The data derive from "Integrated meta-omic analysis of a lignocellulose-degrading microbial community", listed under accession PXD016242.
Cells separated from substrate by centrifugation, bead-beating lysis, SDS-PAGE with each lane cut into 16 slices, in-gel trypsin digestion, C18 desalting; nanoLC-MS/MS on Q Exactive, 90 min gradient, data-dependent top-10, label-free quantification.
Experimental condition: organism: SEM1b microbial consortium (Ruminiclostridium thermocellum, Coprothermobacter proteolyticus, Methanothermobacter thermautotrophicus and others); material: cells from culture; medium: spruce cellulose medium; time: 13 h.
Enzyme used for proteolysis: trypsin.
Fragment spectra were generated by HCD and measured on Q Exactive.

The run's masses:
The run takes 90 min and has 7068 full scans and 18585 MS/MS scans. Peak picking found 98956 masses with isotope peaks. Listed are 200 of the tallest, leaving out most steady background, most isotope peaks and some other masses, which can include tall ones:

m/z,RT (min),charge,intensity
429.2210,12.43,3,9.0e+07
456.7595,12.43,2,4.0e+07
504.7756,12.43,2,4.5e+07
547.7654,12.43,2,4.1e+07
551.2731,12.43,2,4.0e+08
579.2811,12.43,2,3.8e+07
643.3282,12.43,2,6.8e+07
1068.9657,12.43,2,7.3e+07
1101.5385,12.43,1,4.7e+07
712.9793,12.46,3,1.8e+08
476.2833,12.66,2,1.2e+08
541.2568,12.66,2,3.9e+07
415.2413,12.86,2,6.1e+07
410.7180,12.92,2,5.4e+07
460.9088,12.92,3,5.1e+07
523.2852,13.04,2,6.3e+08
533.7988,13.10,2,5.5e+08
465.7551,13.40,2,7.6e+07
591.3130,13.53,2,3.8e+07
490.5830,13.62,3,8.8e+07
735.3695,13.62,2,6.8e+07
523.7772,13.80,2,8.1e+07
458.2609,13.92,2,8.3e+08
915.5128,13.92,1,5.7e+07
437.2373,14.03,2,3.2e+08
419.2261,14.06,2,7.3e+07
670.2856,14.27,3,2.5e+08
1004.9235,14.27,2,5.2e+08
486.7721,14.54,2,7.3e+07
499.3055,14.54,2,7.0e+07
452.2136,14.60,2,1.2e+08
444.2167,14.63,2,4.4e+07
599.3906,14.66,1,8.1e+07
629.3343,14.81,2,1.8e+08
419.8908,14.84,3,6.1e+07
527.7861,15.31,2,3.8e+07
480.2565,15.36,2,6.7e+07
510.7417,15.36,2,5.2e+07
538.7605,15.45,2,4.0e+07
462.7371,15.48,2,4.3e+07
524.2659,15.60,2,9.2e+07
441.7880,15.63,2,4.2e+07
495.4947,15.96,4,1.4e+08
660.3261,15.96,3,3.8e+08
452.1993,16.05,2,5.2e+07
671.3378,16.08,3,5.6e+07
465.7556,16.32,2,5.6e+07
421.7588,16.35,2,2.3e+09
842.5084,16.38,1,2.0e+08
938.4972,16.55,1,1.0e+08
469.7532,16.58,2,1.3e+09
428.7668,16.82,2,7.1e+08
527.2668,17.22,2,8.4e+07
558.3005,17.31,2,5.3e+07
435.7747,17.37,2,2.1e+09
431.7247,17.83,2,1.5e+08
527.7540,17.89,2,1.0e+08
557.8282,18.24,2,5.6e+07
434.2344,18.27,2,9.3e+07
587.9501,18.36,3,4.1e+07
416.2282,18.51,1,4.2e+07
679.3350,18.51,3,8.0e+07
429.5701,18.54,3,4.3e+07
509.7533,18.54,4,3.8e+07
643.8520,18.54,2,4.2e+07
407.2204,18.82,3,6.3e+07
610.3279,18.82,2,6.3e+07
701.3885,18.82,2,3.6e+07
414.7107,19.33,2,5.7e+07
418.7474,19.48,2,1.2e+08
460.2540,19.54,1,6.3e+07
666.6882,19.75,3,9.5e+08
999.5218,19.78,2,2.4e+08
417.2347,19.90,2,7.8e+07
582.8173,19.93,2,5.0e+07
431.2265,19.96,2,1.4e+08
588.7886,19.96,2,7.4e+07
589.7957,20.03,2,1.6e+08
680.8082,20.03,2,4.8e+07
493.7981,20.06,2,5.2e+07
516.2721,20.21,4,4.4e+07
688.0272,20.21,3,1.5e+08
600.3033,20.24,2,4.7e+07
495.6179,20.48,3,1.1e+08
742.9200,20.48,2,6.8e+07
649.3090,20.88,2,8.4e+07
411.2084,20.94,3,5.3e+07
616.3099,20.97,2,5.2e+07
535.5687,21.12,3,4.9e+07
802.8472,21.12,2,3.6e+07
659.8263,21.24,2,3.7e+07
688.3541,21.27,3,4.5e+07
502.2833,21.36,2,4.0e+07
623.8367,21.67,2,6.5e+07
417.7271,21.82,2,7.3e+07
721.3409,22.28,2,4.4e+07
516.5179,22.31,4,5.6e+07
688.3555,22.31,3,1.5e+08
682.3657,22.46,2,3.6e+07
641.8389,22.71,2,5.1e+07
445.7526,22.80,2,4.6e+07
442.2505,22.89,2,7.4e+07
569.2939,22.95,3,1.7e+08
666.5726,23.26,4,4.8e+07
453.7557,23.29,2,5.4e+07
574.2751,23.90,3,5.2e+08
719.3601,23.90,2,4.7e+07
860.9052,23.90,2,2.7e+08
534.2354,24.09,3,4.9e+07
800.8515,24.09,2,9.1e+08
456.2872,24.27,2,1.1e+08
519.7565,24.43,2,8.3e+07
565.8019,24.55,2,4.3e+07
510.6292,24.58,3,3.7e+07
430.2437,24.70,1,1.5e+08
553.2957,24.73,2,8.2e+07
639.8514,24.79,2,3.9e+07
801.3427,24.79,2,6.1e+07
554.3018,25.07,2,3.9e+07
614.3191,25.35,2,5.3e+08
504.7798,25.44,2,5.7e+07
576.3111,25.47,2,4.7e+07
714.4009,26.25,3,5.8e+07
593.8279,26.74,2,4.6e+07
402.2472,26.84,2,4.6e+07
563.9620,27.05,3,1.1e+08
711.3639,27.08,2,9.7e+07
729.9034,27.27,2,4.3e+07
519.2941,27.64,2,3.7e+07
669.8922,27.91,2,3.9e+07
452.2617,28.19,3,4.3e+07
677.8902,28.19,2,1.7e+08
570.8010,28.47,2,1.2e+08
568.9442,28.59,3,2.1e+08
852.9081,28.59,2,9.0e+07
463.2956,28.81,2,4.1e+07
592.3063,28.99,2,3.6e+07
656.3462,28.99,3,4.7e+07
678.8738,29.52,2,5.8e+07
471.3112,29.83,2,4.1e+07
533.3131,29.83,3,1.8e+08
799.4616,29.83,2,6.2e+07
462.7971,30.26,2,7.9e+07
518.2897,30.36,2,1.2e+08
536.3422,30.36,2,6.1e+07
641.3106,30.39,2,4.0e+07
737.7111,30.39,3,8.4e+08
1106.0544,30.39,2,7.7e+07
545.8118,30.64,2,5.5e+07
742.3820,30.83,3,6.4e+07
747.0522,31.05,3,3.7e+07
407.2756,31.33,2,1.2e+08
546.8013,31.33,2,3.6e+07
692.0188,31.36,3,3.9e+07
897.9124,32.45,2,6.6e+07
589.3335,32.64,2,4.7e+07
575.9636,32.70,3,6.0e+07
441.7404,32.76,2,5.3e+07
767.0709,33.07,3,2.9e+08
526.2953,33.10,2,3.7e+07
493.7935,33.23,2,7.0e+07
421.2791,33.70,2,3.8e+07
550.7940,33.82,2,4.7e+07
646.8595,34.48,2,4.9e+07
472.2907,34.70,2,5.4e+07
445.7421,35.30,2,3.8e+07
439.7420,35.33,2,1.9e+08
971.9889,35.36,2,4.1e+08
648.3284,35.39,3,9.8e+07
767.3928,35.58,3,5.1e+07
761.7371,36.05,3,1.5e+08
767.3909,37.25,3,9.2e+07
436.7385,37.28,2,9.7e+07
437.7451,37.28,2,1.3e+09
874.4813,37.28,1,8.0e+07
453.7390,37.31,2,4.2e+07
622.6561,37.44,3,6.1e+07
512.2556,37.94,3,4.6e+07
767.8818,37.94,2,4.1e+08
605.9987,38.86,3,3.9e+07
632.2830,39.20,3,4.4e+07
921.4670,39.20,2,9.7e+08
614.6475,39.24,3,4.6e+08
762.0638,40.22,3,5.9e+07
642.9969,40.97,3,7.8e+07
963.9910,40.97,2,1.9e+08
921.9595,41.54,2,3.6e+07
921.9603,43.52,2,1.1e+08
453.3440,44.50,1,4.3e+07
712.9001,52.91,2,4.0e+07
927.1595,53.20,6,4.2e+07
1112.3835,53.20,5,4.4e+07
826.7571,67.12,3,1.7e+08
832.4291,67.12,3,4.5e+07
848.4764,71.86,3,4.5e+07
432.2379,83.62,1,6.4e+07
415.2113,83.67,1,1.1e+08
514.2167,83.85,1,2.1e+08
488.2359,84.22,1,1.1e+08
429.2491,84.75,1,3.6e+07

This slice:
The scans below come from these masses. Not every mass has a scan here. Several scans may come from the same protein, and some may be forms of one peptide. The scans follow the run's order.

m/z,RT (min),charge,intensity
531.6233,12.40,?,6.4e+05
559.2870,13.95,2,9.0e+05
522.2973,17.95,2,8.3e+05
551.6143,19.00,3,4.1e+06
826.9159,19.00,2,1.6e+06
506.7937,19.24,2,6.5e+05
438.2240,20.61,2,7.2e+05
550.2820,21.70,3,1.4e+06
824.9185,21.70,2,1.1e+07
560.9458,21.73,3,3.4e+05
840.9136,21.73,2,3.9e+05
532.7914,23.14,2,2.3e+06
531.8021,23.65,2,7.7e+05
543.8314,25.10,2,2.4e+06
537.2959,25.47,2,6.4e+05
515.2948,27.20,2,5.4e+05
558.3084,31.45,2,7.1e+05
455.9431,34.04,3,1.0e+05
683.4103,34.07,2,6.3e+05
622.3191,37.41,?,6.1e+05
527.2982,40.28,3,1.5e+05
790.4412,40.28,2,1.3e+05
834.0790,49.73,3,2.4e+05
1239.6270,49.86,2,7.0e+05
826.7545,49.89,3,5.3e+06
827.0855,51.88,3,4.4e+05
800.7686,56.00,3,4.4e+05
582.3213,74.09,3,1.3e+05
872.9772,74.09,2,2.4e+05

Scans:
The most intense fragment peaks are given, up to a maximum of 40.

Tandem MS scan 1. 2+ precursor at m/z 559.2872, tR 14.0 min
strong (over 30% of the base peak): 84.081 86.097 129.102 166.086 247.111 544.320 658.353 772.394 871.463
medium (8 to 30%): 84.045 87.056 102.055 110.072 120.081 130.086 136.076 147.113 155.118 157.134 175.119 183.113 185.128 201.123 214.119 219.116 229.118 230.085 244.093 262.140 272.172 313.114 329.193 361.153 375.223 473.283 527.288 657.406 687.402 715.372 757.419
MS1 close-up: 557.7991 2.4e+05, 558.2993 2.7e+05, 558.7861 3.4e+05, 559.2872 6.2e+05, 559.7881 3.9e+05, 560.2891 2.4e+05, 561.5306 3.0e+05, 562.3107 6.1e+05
Candidate peptides: {"GGVM(ox)VVTEGPR": "probable, 90%"}
Source protein: Probable 6-oxopurine nucleoside phosphorylase (COPRO5265_0713, B5Y8G4, Coprothermobacter proteolyticus)
Marked peaks: immonium E-H2O (84.045), a2 (87.056), immonium E (102.055), y1 (175.119), b3 (214.119), y2 (272.172), y3 (329.193), b4 (361.153), p-CH4SO 2+ (527.288), y6 (658.353), y7 (757.419)

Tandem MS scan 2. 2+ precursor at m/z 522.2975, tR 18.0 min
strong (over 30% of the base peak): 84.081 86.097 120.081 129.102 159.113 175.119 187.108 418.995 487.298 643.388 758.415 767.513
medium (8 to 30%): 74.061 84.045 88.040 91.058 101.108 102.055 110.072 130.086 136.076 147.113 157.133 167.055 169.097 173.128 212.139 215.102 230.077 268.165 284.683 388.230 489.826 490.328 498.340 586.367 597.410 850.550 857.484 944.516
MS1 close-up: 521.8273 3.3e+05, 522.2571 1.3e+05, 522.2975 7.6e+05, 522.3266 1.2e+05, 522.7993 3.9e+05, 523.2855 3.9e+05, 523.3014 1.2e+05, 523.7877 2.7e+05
Candidate peptides: {"VSVDGVVVNR": "confident, 99%"}
Source protein: Septum site-determining protein MinD (minD, B5Y7Z6, Coprothermobacter proteolyticus)
Marked peaks: immonium D (88.040), a2 (159.113), b2-H2O (169.097), y1 (175.119), b2 (187.108), b3-H2O (268.165), y3 (388.230), y4 (487.298), y5 (586.367), y6 (643.388), y7 (758.415), y8 (857.484), y9 (944.516)

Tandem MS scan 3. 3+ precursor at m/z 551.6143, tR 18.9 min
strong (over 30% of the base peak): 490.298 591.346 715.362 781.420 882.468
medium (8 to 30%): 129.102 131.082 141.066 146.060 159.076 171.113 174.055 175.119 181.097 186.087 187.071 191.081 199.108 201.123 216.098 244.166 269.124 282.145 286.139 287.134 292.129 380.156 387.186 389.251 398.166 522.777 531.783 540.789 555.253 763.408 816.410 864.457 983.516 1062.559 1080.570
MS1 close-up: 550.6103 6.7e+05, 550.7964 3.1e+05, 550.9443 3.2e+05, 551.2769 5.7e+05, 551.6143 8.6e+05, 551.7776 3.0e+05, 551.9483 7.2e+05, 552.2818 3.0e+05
Candidate peptides: {"ASQGAGTPTTW(kyn)TTTLR": "probable, 90%"}
Source protein: Uncharacterized protein (MTH_60, O26166, Methanothermobacter thermautotrophicus)
Marked peaks: a2 (131.082), b2-H2O (141.066), b2 (159.076), internal TP-CO (171.113), y1 (175.119), internal TP-H2O (181.097), internal QG (186.087), internal TP (199.108), internal SQ (216.098), b3-H2O (269.124), b3 (287.134), internal TW(kyn) (292.129), y3 (389.251), b5-NH3 (398.166), y4 (490.298), y9-H2O 2+ (531.783), y9 2+ (540.789), b7-H2O (555.253), y5 (591.346), y6-H2O (763.408), y6 (781.420), y7-H2O (864.457), y7 (882.468), y8 (983.516), y9-H2O (1062.559), y9 (1080.570)

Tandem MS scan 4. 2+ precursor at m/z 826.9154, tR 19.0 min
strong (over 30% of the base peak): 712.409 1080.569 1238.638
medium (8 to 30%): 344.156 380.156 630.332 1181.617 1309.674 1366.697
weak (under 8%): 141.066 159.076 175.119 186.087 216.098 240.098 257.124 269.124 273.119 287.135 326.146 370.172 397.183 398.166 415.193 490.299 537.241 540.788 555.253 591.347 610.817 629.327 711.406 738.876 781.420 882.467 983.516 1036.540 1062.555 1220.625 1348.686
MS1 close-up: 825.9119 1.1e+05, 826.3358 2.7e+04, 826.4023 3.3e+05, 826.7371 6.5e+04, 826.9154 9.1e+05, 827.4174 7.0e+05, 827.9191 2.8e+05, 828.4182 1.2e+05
The same neutral mass as scan 3, in a different charge state and at about the same time. The peaks in common include scan 3's y1, y4, y5, y6, y7, y8, y9 and y9 2+.
Candidate peptides: {"ASQGAGTPTTW(kyn)TTTLR": "probable, 90%"}
Source protein: Uncharacterized protein (MTH_60, O26166, Methanothermobacter thermautotrophicus)
Marked peaks: b2-H2O (141.066), b2 (159.076), y1 (175.119), internal QG (186.087), internal SQ (216.098), internal QGA (257.124), b3-H2O (269.124), internal SQG (273.119), b3 (287.135), b4-H2O (326.146), b4 (344.156), b5-H2O (397.183), b5-NH3 (398.166), b5 (415.193), y4 (490.299), y9 2+ (540.788), b7-H2O (555.253), y5 (591.347), y11-H2O 2+ (610.817), y14-H2O 2+ (738.876), y6 (781.420), y7 (882.467), y8 (983.516), y9-H2O (1062.555), y9 (1080.569), y10 (1181.617), y11-H2O (1220.625), y11 (1238.638), y12 (1309.674), y13-H2O (1348.686), y13 (1366.697)

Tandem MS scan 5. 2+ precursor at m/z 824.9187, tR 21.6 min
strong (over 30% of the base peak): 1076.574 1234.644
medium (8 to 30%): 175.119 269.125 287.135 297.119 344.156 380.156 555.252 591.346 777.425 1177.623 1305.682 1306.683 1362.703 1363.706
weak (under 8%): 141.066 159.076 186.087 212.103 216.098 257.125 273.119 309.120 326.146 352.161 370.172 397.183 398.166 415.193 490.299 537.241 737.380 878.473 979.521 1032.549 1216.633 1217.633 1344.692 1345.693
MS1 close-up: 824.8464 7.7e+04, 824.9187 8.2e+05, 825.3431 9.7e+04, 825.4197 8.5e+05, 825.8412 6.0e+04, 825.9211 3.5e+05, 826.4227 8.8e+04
Against scan 4, the neutral mass is about 3.99 Da lighter. Shared peaks include that scan's b2, b3, b4, b5, y1, y4 and y5. Moved by the same mass: that scan's y6 to 777.425, y7 to 878.473, y8 to 979.521, y9 to 1076.574, y10 to 1177.623.
Candidate peptides: {"ASQGAGTPTTWTTTLR": "confident, 99%"}
Source protein: Uncharacterized protein (MTH_60, O26166, Methanothermobacter thermautotrophicus)
Marked peaks: b2-H2O (141.066), b2 (159.076), y1 (175.119), internal QG (186.087), internal SQ (216.098), internal QGA (257.125), b3-H2O (269.125), internal SQG (273.119), b3 (287.135), b4-H2O (326.146), b4 (344.156), b5-H2O (397.183), b5-NH3 (398.166), b5 (415.193), y4 (490.299), b7-H2O (555.252), y5 (591.346), y6 (777.425), y7 (878.473), y8 (979.521), y9 (1076.574), y10 (1177.623), y11-H2O (1216.633), y11-H2O isotope (1217.633), y11 (1234.644), y12 (1305.682), y12 isotope (1306.683), y13-H2O (1344.692), y13-H2O isotope (1345.693), y13 (1362.703), y13 isotope (1363.706)

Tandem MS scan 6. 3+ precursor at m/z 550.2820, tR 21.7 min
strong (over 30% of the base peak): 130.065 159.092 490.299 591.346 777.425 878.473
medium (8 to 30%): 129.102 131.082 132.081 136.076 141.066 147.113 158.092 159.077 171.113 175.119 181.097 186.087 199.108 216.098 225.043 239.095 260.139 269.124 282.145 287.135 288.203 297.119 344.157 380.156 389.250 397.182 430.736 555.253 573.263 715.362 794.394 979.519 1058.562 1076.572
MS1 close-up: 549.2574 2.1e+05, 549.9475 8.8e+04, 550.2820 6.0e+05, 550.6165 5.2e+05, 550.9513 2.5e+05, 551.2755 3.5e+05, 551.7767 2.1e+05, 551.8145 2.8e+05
Same neutral mass as scan 5, in a different charge state and at about the same time. Recurring here: scan 5's b4, y1, y4, y5, y6, y7, y8 and y9.
Candidate peptides: {"ASQGAGTPTTWTTTLR": "confident, 99%"}
Source protein: Uncharacterized protein (MTH_60, O26166, Methanothermobacter thermautotrophicus)
Marked peaks: a2 (131.082), b2-H2O (141.066), y1-NH3 (158.092), b2 (159.077), immonium W (159.092), internal TP-CO (171.113), y1 (175.119), internal TP-H2O (181.097), internal QG (186.087), internal TP (199.108), internal SQ (216.098), b3-H2O (269.124), b3 (287.135), y2 (288.203), b4 (344.157), y3 (389.250), b5-H2O (397.182), y7-H2O 2+ (430.736), y4 (490.299), b7-H2O (555.253), b7 (573.263), y5 (591.346), y6 (777.425), y7 (878.473), y8 (979.519), y9-H2O (1058.562), y9 (1076.572)

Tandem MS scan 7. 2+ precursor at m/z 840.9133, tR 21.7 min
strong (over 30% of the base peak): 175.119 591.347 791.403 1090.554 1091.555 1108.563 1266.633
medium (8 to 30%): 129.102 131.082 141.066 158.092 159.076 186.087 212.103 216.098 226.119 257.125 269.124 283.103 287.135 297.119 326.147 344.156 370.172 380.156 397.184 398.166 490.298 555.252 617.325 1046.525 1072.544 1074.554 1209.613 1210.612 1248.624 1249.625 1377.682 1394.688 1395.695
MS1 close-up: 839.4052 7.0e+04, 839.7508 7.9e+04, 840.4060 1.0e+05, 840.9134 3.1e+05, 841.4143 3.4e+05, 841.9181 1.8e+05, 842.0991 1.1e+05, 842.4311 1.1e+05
Against scan 6, this peptide measures about 31.99 Da heavier. The peaks in common include scan 6's b2, b3, b4, y1, y4 and y5. Moved by the same mass: scan 6's y9 to 1108.563.
Candidate peptides: {"ASQGAGTPTTW(diox)TTTLR": "probable, 85%"}
Source protein: Uncharacterized protein (MTH_60, O26166, Methanothermobacter thermautotrophicus)
Marked peaks: a2 (131.082), b2-H2O (141.066), y1-NH3 (158.092), b2 (159.076), y1 (175.119), internal QG (186.087), internal SQ (216.098), internal QGA (257.125), b3-H2O (269.124), b3 (287.135), b4-H2O (326.147), b4 (344.156), b5-H2O (397.184), b5-NH3 (398.166), y4 (490.298), b7-H2O (555.252), y5 (591.347), y6-H2O (791.403), y9-H2O (1090.554), y9-H2O isotope (1091.555), y9 (1108.563), y10 (1209.613), y10 isotope (1210.612), y11-H2O (1248.624), y11-H2O isotope (1249.625), y11 (1266.633), y13 (1394.688), y13 isotope (1395.695)

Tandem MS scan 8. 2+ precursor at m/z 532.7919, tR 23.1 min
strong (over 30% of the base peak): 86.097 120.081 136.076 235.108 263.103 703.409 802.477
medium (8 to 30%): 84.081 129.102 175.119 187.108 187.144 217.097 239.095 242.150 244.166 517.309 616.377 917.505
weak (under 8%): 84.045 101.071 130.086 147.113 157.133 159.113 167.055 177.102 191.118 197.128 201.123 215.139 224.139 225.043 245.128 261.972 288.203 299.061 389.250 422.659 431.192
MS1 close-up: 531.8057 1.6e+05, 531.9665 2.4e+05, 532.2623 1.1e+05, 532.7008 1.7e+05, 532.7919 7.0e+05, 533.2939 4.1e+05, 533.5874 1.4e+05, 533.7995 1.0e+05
Candidate peptides: {"DFVSVKVDR": "confident, 98%"}
Source protein: Thioredoxin domain-containing protein (HA285_02205, A0A7J4MUJ6, Methanothermobacter thermautotrophicus)
Marked peaks: immonium K-NH3 (84.081), immonium F (120.081), internal VS-CO (159.113), y1 (175.119), internal VS (187.108), a2 (235.108), b2 (263.103), b4-H2O (431.192), y4 (517.309), y5 (616.377), y6 (703.409), y7 (802.477)

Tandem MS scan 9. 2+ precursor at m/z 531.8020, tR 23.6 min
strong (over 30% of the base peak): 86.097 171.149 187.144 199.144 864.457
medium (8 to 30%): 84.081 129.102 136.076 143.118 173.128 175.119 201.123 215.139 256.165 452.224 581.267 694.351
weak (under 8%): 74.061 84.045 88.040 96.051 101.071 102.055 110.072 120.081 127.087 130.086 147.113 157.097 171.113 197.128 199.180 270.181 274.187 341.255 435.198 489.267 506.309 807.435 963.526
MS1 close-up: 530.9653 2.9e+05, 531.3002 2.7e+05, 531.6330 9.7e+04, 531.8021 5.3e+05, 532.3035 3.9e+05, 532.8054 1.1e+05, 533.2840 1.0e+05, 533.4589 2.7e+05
Candidate peptides: {"VVGLLENYR": "confident, 99%"}
Source protein: Septum site-determining protein MinD (minD, B5Y7Z6, Coprothermobacter proteolyticus)
Marked peaks: immonium E-H2O (84.045), immonium L/I (86.097), immonium E (102.055), internal VG-CO (129.102), immonium Y (136.076), internal GL-CO (143.118), internal VG (157.097), internal GL (171.113), a2 (171.149), y1 (175.119), b2 (199.144), b3 (256.165), internal VGL (270.181), y3-NH3 (435.198), y3 (452.224), y4 (581.267), y5 (694.351), y6 (807.435), y7 (864.457), y8 (963.526)

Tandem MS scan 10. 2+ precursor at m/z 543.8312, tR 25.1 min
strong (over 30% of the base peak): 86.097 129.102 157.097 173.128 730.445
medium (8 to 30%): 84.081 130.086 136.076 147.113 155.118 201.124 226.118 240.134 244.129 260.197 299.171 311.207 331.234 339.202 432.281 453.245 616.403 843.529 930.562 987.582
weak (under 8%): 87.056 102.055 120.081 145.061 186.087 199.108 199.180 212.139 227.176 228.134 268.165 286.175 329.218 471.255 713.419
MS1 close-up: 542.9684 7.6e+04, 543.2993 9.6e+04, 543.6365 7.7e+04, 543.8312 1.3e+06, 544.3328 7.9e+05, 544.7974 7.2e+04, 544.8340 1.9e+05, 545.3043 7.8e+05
Candidate peptides: {"VGSINALTALK": "confident, 99%"}
Source protein: Undecaprenyl-diphosphatase (uppP, B5Y9K7, Coprothermobacter proteolyticus)
Marked peaks: immonium K-NH3 (84.081), immonium L/I (86.097), immonium N (87.056), a2 (129.102), y1-NH3 (130.086), internal GS (145.061), y1 (147.113), b2 (157.097), internal SI-CO (173.128), internal NA (186.087), internal SI (201.124), b3-H2O (226.118), internal IN (228.134), b3 (244.129), y2 (260.197), internal ALT-H2O (268.165), internal ALT (286.175), internal INA (299.171), y3 (331.234), b4-H2O (339.202), y4 (432.281), b5-H2O (453.245), b5 (471.255), y6 (616.403), y7-NH3 (713.419), y7 (730.445), y8 (843.529), y9 (930.562), y10 (987.582)

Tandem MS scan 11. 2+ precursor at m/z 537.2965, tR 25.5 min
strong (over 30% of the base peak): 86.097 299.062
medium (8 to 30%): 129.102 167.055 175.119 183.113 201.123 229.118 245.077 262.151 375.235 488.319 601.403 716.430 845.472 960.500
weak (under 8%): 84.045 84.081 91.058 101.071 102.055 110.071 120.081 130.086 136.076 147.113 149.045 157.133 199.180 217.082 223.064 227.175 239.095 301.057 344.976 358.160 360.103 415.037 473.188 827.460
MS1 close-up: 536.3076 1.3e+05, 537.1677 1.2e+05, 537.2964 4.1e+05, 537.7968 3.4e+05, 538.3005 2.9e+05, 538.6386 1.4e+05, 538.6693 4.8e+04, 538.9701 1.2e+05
Candidate peptides: {"IDELIDISR": "probable, 90%"}
Source protein: Cadmium-translocating P-type ATPase (cadA, A0A7J4MUV3, Methanothermobacter thermautotrophicus)
Marked peaks: immonium E-H2O (84.045), immonium L/I (86.097), immonium E (102.055), y1 (175.119), internal LI-CO (199.180), a2 (201.123), internal DE-CO (217.082), internal LI (227.175), b2 (229.118), internal DE (245.077), y2 (262.151), b3 (358.160), y3 (375.235), y6 (716.430), y7-H2O (827.460), y7 (845.472), y8 (960.500)

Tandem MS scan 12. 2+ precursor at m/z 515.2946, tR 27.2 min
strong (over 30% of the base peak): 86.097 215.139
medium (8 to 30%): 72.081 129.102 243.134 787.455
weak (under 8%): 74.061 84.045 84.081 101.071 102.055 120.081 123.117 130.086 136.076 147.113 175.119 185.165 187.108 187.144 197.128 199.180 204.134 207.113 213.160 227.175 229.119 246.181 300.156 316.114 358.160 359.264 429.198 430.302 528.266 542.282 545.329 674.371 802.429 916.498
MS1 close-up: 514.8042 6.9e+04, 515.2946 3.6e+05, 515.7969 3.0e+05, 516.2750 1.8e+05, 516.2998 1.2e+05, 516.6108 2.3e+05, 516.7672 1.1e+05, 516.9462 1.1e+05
Candidate peptides: {"IELEDALVK": "confident, 99%"}
Source protein: Septum site-determining protein MinD (minD, B5Y7Z6, Coprothermobacter proteolyticus)
Marked peaks: immonium V (72.081), immonium E-H2O (84.045), immonium K-NH3 (84.081), immonium L/I (86.097), immonium E (102.055), y1-H2O (129.102), y1-NH3 (130.086), y1 (147.113), internal LV-CO (185.165), internal LV (213.160), a2 (215.139), b2 (243.134), y2 (246.181), internal DAL (300.156), internal EDA (316.114), internal LED (358.160), y3 (359.264), internal LEDA (429.198), y4 (430.302), y5 (545.329), y6 (674.371), y7 (787.455), y8 (916.498)

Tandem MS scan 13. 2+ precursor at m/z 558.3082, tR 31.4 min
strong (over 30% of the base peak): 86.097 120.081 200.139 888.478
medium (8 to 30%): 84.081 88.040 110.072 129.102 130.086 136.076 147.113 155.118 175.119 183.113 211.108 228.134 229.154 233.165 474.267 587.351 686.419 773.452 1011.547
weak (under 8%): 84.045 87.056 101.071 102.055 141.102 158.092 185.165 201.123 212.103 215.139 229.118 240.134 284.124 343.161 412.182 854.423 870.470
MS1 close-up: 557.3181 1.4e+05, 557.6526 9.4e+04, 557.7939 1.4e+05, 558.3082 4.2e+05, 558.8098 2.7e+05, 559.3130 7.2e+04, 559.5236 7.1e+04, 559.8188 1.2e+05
Candidate peptides: {"NLDSVLGLER": "confident, 99%"}
Source protein: Septum site-determining protein MinD (minD, B5Y7Z6, Coprothermobacter proteolyticus)
Marked peaks: immonium E-H2O (84.045), immonium L/I (86.097), a1 (87.056), immonium D (88.040), immonium E (102.055), y1-NH3 (158.092), y1 (175.119), a2 (200.139), internal LD-CO (201.123), b2-NH3 (211.108), b2 (228.134), internal LD (229.118), b3 (343.161), b4-H2O (412.182), y4 (474.267), y5 (587.351), y6 (686.419), y7 (773.452), y8-H2O (870.470), y8 (888.478)

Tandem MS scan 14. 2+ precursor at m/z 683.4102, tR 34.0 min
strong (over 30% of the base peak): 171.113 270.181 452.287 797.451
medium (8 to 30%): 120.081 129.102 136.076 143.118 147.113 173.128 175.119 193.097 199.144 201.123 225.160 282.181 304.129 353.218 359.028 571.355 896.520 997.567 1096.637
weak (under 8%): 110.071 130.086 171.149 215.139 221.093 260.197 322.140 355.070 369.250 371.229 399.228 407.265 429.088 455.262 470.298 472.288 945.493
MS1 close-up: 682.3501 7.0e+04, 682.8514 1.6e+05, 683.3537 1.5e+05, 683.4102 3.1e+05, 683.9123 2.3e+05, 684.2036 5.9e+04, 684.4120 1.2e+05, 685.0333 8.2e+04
Candidate peptides: {"AVVVTVPEVPSIR": "confident, 99%"}
Source protein: Septum site-determining protein MinD (minD, B5Y7Z6, Coprothermobacter proteolyticus)
Marked peaks: a2 (143.118), b2 (171.113), internal VV-CO (171.149), internal VT-CO (173.128), y1 (175.119), internal VV (199.144), internal VT (201.123), b3 (270.181), b4 (369.250), y7 2+ (399.228), b5-H2O (452.287), y4-NH3 (455.262), b5 (470.298), y4 (472.288), y5 (571.355), y7 (797.451), y8 (896.520), y9 (997.567), y10 (1096.637)

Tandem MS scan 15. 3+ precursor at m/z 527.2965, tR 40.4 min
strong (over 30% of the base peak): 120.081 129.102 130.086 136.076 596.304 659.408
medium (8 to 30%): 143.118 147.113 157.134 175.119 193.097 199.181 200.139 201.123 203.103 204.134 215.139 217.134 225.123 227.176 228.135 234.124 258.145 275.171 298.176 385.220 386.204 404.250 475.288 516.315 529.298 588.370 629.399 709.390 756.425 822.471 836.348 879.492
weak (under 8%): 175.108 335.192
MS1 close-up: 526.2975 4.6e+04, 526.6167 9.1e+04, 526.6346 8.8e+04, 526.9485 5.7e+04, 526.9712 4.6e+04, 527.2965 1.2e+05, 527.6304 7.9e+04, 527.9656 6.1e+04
Candidate peptides: {"TTITANVGYALASLGK": "confident, 99%"}
Source protein: Septum site-determining protein MinD (minD, B5Y7Z6, Coprothermobacter proteolyticus)
Marked peaks: y1-H2O (129.102), y1-NH3 (130.086), immonium Y (136.076), y1 (147.113), a2 (175.108), internal SL (201.123), b2 (203.103), y2 (204.134), internal TI (215.139), internal SLG (258.145), b3-H2O (298.176), internal TANV (386.204), y4 (404.250), y5 (475.288), y6 (588.370), y7 (659.408), y8 (822.471), y9 (879.492)

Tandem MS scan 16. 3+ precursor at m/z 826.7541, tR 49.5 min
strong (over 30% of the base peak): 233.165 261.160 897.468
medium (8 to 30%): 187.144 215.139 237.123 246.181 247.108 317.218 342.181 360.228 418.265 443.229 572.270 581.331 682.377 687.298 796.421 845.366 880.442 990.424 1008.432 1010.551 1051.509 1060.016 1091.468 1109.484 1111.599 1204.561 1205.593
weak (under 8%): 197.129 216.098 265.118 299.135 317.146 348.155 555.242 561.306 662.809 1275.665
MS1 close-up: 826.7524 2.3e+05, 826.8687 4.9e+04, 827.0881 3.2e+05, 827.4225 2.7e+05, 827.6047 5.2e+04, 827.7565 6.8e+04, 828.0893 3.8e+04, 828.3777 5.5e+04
Candidate peptides: {"LFVPPFTEDGTYTITNTYTAVK": "confident, 99%"}
Source protein: Uncharacterized protein (MTH_60, O26166, Methanothermobacter thermautotrophicus)
Marked peaks: internal TI-CO (187.144), internal VP (197.129), internal TI (215.139), internal TN (216.098), a2 (233.165), internal TY-CO (237.123), y2 (246.181), internal TY-H2O (247.108), b2 (261.160), internal TY (265.118), internal TNT-H2O (299.135), internal TNT (317.146), y3 (317.218), internal PPF (342.181), b3 (360.228), y4 (418.265), internal PPFT (443.229), internal PPFTE (572.270), y5 (581.331), y6 (682.377), internal PPFTED (687.298), y7 (796.421), y8-NH3 (880.442), y8 (897.468), y9 (1010.551), y19-NH3 2+ (1051.509), y19 2+ (1060.016), y10 (1111.599)

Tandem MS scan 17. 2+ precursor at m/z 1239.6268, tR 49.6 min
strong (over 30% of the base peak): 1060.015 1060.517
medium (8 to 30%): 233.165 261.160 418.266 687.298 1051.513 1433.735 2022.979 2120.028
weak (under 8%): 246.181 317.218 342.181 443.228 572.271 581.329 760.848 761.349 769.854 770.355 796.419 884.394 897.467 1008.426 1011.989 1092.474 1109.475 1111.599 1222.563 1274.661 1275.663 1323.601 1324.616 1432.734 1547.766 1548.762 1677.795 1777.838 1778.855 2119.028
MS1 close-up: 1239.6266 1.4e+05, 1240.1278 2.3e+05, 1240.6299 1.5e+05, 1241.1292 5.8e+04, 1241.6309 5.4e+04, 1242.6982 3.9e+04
The same neutral mass as scan 16, at another charge and at about the same time. The peaks in common include that scan's y2, y3, y4, y5, y7, y8, y10 and y19 2+.
Candidate peptides: {"LFVPPFTEDGTYTITNTYTAVK": "confident, 99%"}
Source protein: Uncharacterized protein (MTH_60, O26166, Methanothermobacter thermautotrophicus)
Marked peaks: a2 (233.165), y2 (246.181), b2 (261.160), y3 (317.218), internal PPF (342.181), y4 (418.266), internal PPFT (443.228), internal PPFTE (572.271), y5 (581.329), internal PPFTED (687.298), y7 (796.419), y8 (897.467), y19 2+ (1060.015), y19 2+ isotope (1060.517), y10 (1111.599), y11 (1274.661), y11 isotope (1275.663), y13 (1432.734), y13 isotope (1433.735), y14 (1547.766), y14 isotope (1548.762), y16 (1777.838), b16-H2O (1778.855), y19 (2119.028), y19 isotope (2120.028)

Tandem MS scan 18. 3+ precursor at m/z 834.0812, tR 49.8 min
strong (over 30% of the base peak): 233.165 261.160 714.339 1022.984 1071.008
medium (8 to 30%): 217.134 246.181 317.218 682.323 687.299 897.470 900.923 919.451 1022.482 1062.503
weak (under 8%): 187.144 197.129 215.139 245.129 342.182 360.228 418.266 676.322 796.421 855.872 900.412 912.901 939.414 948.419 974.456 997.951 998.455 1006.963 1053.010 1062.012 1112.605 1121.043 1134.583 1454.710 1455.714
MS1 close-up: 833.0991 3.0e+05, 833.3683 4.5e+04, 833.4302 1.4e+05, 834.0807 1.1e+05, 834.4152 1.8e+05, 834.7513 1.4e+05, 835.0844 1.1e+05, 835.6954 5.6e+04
Candidate peptides: {"LFVPPFTEDGTYTITNTYTAVK and a sodium ion in place of a proton (+21.982 Da), position not fixed by the fragments": "possible, 40%"}
Source protein: Uncharacterized protein (MTH_60, O26166, Methanothermobacter thermautotrophicus), if the peptide is right
Marked peaks: internal TI-CO (187.144), internal VP (197.129), internal TI (215.139), internal PF-CO (217.134), a2 (233.165), internal PF (245.129), y2 (246.181), b2 (261.160), y3 (317.218), internal PPF (342.182), b3 (360.228), y4 (418.266), y19 3+ (714.339), y7 (796.421), y8 (897.470), y16 2+ (900.412), y18 2+ (1022.482), y18 2+ isotope (1022.984), y19 2+ (1071.008)

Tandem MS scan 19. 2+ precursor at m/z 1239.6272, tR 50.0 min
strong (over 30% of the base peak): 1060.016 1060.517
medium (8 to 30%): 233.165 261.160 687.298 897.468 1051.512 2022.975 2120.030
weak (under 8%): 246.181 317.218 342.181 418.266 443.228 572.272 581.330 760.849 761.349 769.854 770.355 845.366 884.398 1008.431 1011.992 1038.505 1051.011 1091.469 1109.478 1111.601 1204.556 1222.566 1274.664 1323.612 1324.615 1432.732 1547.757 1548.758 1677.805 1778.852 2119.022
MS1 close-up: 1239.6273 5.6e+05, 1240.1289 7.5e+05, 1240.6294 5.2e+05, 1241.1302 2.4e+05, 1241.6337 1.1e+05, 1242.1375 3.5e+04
The same neutral mass as scan 16, in a different charge state and at about the same time. Shared peaks include scan 16's b2, y2, y3, y4, y5, y8, y10 and y19 2+.
Candidate peptides: {"LFVPPFTEDGTYTITNTYTAVK": "confident, 99%"}
Source protein: Uncharacterized protein (MTH_60, O26166, Methanothermobacter thermautotrophicus)
Marked peaks: a2 (233.165), y2 (246.181), b2 (261.160), y3 (317.218), internal PPF (342.181), y4 (418.266), internal PPFT (443.228), internal PPFTE (572.272), y5 (581.330), internal PPFTED (687.298), y8 (897.468), y19-H2O 2+ (1051.011), y19-H2O 2+ isotope (1051.512), y19 2+ (1060.016), y10 (1111.601), y11 (1274.664), y13 (1432.732), y14 (1547.757), y14 isotope (1548.758), b16-H2O (1778.852), y19 (2119.022), y19 isotope (2120.030)

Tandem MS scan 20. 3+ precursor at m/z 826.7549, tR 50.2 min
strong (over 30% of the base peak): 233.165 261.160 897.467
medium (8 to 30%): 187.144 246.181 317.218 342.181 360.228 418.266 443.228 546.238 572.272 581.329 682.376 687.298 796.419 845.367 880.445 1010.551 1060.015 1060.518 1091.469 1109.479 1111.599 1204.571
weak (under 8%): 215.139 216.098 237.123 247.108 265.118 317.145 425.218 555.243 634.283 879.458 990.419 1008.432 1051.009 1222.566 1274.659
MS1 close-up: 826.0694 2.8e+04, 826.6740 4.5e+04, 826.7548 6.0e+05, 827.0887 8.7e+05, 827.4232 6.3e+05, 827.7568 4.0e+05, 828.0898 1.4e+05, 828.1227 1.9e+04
The same precursor as scan 16. Recurring here: scan 16's y4, y5, y6, y7, y8, y9, y10 and y19 2+.
Candidate peptides: {"LFVPPFTEDGTYTITNTYTAVK": "confident, 99%"}
Source protein: Uncharacterized protein (MTH_60, O26166, Methanothermobacter thermautotrophicus)
Marked peaks: internal TI-CO (187.144), internal TI (215.139), internal TN (216.098), a2 (233.165), internal TY-CO (237.123), y2 (246.181), internal TY-H2O (247.108), b2 (261.160), internal TY (265.118), internal TNT (317.145), y3 (317.218), internal PPF (342.181), b3 (360.228), y4 (418.266), internal PPFT (443.228), internal PPFTE (572.272), y5 (581.329), y6 (682.376), internal PPFTED (687.298), y7 (796.419), y8-H2O (879.458), y8-NH3 (880.445), y8 (897.467), y9 (1010.551), y19-H2O 2+ (1051.009), y19 2+ (1060.015), y19 2+ isotope (1060.518), y10 (1111.599), y11 (1274.659)

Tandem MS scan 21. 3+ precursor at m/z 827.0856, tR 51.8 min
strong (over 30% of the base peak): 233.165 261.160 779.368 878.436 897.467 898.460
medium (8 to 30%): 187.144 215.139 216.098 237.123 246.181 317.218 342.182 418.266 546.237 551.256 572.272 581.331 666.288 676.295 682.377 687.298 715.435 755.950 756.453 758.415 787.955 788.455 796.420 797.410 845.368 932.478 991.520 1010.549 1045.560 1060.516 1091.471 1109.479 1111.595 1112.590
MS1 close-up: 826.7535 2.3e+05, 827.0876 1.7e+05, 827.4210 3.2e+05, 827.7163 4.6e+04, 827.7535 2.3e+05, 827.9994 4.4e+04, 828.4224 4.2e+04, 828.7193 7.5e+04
Candidate peptides: {"LFVPPFTEDGTYTITNTYTAVK picked at isotope +1": "possible, 60%"}
Source protein: Uncharacterized protein (MTH_60, O26166, Methanothermobacter thermautotrophicus), if the peptide is right
Marked peaks: internal TI-CO (187.144), internal TI (215.139), internal TN (216.098), a2 (233.165), y2 (246.181), b2 (261.160), y3 (317.218), internal PPF (342.182), y4 (418.266), internal PPFTE (572.272), y5 (581.331), y6 (682.377), internal PPFTED (687.298), y7 (796.420), y8 (897.467), y9 (1010.549), y10 (1111.595), y10 isotope (1112.590)

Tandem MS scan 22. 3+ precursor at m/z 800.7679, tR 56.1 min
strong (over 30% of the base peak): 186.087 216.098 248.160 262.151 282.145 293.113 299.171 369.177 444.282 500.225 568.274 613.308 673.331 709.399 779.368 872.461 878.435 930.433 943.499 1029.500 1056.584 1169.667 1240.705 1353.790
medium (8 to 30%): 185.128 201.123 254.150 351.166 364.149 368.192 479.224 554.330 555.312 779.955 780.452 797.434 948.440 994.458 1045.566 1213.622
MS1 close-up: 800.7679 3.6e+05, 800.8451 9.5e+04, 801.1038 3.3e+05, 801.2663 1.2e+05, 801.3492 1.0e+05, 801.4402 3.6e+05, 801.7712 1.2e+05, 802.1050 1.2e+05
Candidate peptides: {"QGLSQAAYEVLAIIAYHQPVTK": "confident, 99%"}
Source protein: Segregation and condensation protein B (scpB, L7VLJ5, Thermoclostridium stercorarium)
Marked peaks: internal LA (185.128), b2 (186.087), internal LS (201.123), internal SQ (216.098), y2 (248.160), b3-NH3 (282.145), internal YE (293.113), b3 (299.171), internal AYE (364.149), b4-H2O (368.192), b4-NH3 (369.177), y4 (444.282), internal AYHQ (500.225), y5-H2O (554.330), y5-NH3 (555.312), b6-NH3 (568.274), y6 (709.399), y7 (872.461), b9-H2O (930.433), y8 (943.499), b9 (948.440), b10-H2O (1029.500), y9 (1056.584), y10 (1169.667), b12-H2O (1213.622), y11 (1240.705), y12 (1353.790)

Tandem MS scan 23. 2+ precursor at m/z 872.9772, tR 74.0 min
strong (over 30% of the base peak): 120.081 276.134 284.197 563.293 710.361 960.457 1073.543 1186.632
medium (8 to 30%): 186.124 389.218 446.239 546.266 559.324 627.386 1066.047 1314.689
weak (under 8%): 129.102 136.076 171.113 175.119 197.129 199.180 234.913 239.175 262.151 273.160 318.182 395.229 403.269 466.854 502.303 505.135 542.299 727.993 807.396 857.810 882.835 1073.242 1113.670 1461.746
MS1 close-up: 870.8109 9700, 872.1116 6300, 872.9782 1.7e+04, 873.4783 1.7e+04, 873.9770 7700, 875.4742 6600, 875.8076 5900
Candidate peptides: {"IGLFQLLSYFPGFSR": "confident, 99%"}
Source protein: Undecaprenyl-diphosphatase (uppP, B5Y9K7, Coprothermobacter proteolyticus)
Marked peaks: immonium F (120.081), immonium Y (136.076), b2 (171.113), y1 (175.119), y2 (262.151), internal FQ (276.134), b3 (284.197), internal GLF (318.182), internal LFQ (389.218), internal GLFQ (446.239), internal LFQL (502.303), b5-NH3 (542.299), y5-NH3 (546.266), b5 (559.324), y5 (563.293), y6 (710.361), y8 (960.457), y9 (1073.543), y10 (1186.632), y11 (1314.689), y12 (1461.746)

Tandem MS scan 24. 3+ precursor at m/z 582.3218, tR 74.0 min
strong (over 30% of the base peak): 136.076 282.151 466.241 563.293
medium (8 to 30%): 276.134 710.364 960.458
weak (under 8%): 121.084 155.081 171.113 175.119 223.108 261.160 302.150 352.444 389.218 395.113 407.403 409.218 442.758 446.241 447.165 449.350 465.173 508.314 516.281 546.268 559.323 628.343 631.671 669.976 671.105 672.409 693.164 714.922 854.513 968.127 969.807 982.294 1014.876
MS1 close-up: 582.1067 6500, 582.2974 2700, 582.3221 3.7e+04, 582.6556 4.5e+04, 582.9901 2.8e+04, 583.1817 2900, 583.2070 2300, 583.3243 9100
The same neutral mass as scan 23, in a different charge state and at about the same time. Shared peaks include scan 23's b2, b5, y1, y5, y6 and y8.
Candidate peptides: {"IGLFQLLSYFPGFSR": "confident, 99%"}
Source protein: Undecaprenyl-diphosphatase (uppP, B5Y9K7, Coprothermobacter proteolyticus)
Marked peaks: immonium Y (136.076), internal PG (155.081), b2 (171.113), y1 (175.119), internal LF (261.160), internal FQ (276.134), y5 2+ (282.151), internal FPG (302.150), internal LFQ (389.218), y3 (409.218), internal GLFQ (446.241), y4 (466.241), y5-NH3 (546.268), b5 (559.323), y5 (563.293), b6 (672.409), y6 (710.364), b8-H2O (854.513), y8 (960.458)

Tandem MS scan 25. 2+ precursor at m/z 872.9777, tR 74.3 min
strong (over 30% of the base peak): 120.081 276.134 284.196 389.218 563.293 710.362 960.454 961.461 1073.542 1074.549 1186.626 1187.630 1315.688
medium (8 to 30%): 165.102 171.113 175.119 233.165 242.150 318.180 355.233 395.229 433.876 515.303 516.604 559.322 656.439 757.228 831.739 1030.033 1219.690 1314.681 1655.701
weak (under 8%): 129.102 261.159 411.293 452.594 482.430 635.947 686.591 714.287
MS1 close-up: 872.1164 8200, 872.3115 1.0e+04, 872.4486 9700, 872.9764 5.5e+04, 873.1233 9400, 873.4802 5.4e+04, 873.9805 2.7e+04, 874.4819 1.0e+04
Same precursor as scan 23 and at about the same time. Recurring here: scan 23's b5, y1, y5, y6, y8, y9, y10 and y11.
Candidate peptides: {"IGLFQLLSYFPGFSR": "confident, 99%"}
Source protein: Undecaprenyl-diphosphatase (uppP, B5Y9K7, Coprothermobacter proteolyticus)
Marked peaks: immonium F (120.081), b2 (171.113), y1 (175.119), internal LF-CO (233.165), internal QL (242.150), internal LF (261.159), internal FQ (276.134), b3 (284.196), internal GLF (318.180), internal QLL (355.233), internal LFQ (389.218), b5 (559.322), y5 (563.293), y6 (710.362), y8 (960.454), y8 isotope (961.461), y9 (1073.542), y9 isotope (1074.549), y10 (1186.626), y10 isotope (1187.630), y11 (1314.681), y11 isotope (1315.688)

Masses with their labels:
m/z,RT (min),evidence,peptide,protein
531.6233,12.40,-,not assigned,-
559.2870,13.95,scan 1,GGVM(ox)VVTEGPR,Probable 6-oxopurine nucleoside phosphorylase (B5Y8G4)
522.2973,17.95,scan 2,VSVDGVVVNR,minD
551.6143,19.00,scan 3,ASQGAGTPTTW(kyn)TTTLR,Uncharacterized protein (O26166)
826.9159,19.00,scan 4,ASQGAGTPTTW(kyn)TTTLR,Uncharacterized protein (O26166)
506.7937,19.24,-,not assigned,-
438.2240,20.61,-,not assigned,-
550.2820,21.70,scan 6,ASQGAGTPTTWTTTLR,Uncharacterized protein (O26166)
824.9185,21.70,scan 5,ASQGAGTPTTWTTTLR,Uncharacterized protein (O26166)
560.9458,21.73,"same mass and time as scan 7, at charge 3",ASQGAGTPTTW(diox)TTTLR,Uncharacterized protein (O26166)
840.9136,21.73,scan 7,ASQGAGTPTTW(diox)TTTLR,Uncharacterized protein (O26166)
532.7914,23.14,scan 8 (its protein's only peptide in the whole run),DFVSVKVDR,Thioredoxin domain-containing protein (A0A7J4MUJ6) (rests on one peptide)
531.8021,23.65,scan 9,VVGLLENYR,minD
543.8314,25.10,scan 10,VGSINALTALK,uppP
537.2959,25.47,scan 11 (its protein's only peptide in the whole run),IDELIDISR,cadA (rests on one peptide)
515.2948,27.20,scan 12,IELEDALVK,minD
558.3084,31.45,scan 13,NLDSVLGLER,minD
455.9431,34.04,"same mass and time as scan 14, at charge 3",AVVVTVPEVPSIR,minD
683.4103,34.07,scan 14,AVVVTVPEVPSIR,minD
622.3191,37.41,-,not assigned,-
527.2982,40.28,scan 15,TTITANVGYALASLGK,minD
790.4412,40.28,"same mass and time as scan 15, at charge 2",TTITANVGYALASLGK,minD
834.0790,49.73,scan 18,LFVPPFTEDGTYTITNTYTAVK with a sodium ion in place of a proton (+21.982 Da) (unlocalised) (only a guess),"Uncharacterized protein (O26166), if the peptide is right"
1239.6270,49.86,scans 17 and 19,LFVPPFTEDGTYTITNTYTAVK,Uncharacterized protein (O26166)
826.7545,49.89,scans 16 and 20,LFVPPFTEDGTYTITNTYTAVK,Uncharacterized protein (O26166)
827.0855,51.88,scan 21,LFVPPFTEDGTYTITNTYTAVK picked at isotope +1 (uncertain),"Uncharacterized protein (O26166), if the peptide is right"
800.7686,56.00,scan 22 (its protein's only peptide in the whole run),QGLSQAAYEVLAIIAYHQPVTK,scpB (rests on one peptide)
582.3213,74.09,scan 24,IGLFQLLSYFPGFSR,uppP
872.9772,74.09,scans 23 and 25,IGLFQLLSYFPGFSR,uppP

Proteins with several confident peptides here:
- Scans 2, 9, 12, 13, 14 and 15: 6 peptides of Septum site-determining protein MinD (minD, B5Y7Z6, Coprothermobacter proteolyticus). These scans cover residues 18-33, 46-55, 69-77, 140-152 and 157-175 of its 267 residues.
- Scans 3, 4, 5, 6, 7, 16, 17, 19 and 20: 2 peptides of Uncharacterized protein (MTH_60, O26166, Methanothermobacter thermautotrophicus). These scans cover residues 133-170 of its 176 residues. Scans 18 and 21 may belong here too.
- Scans 10, 23, 24 and 25: 2 peptides of Undecaprenyl-diphosphatase (uppP, B5Y9K7, Coprothermobacter proteolyticus). These scans cover residues 138-163 of its 263 residues.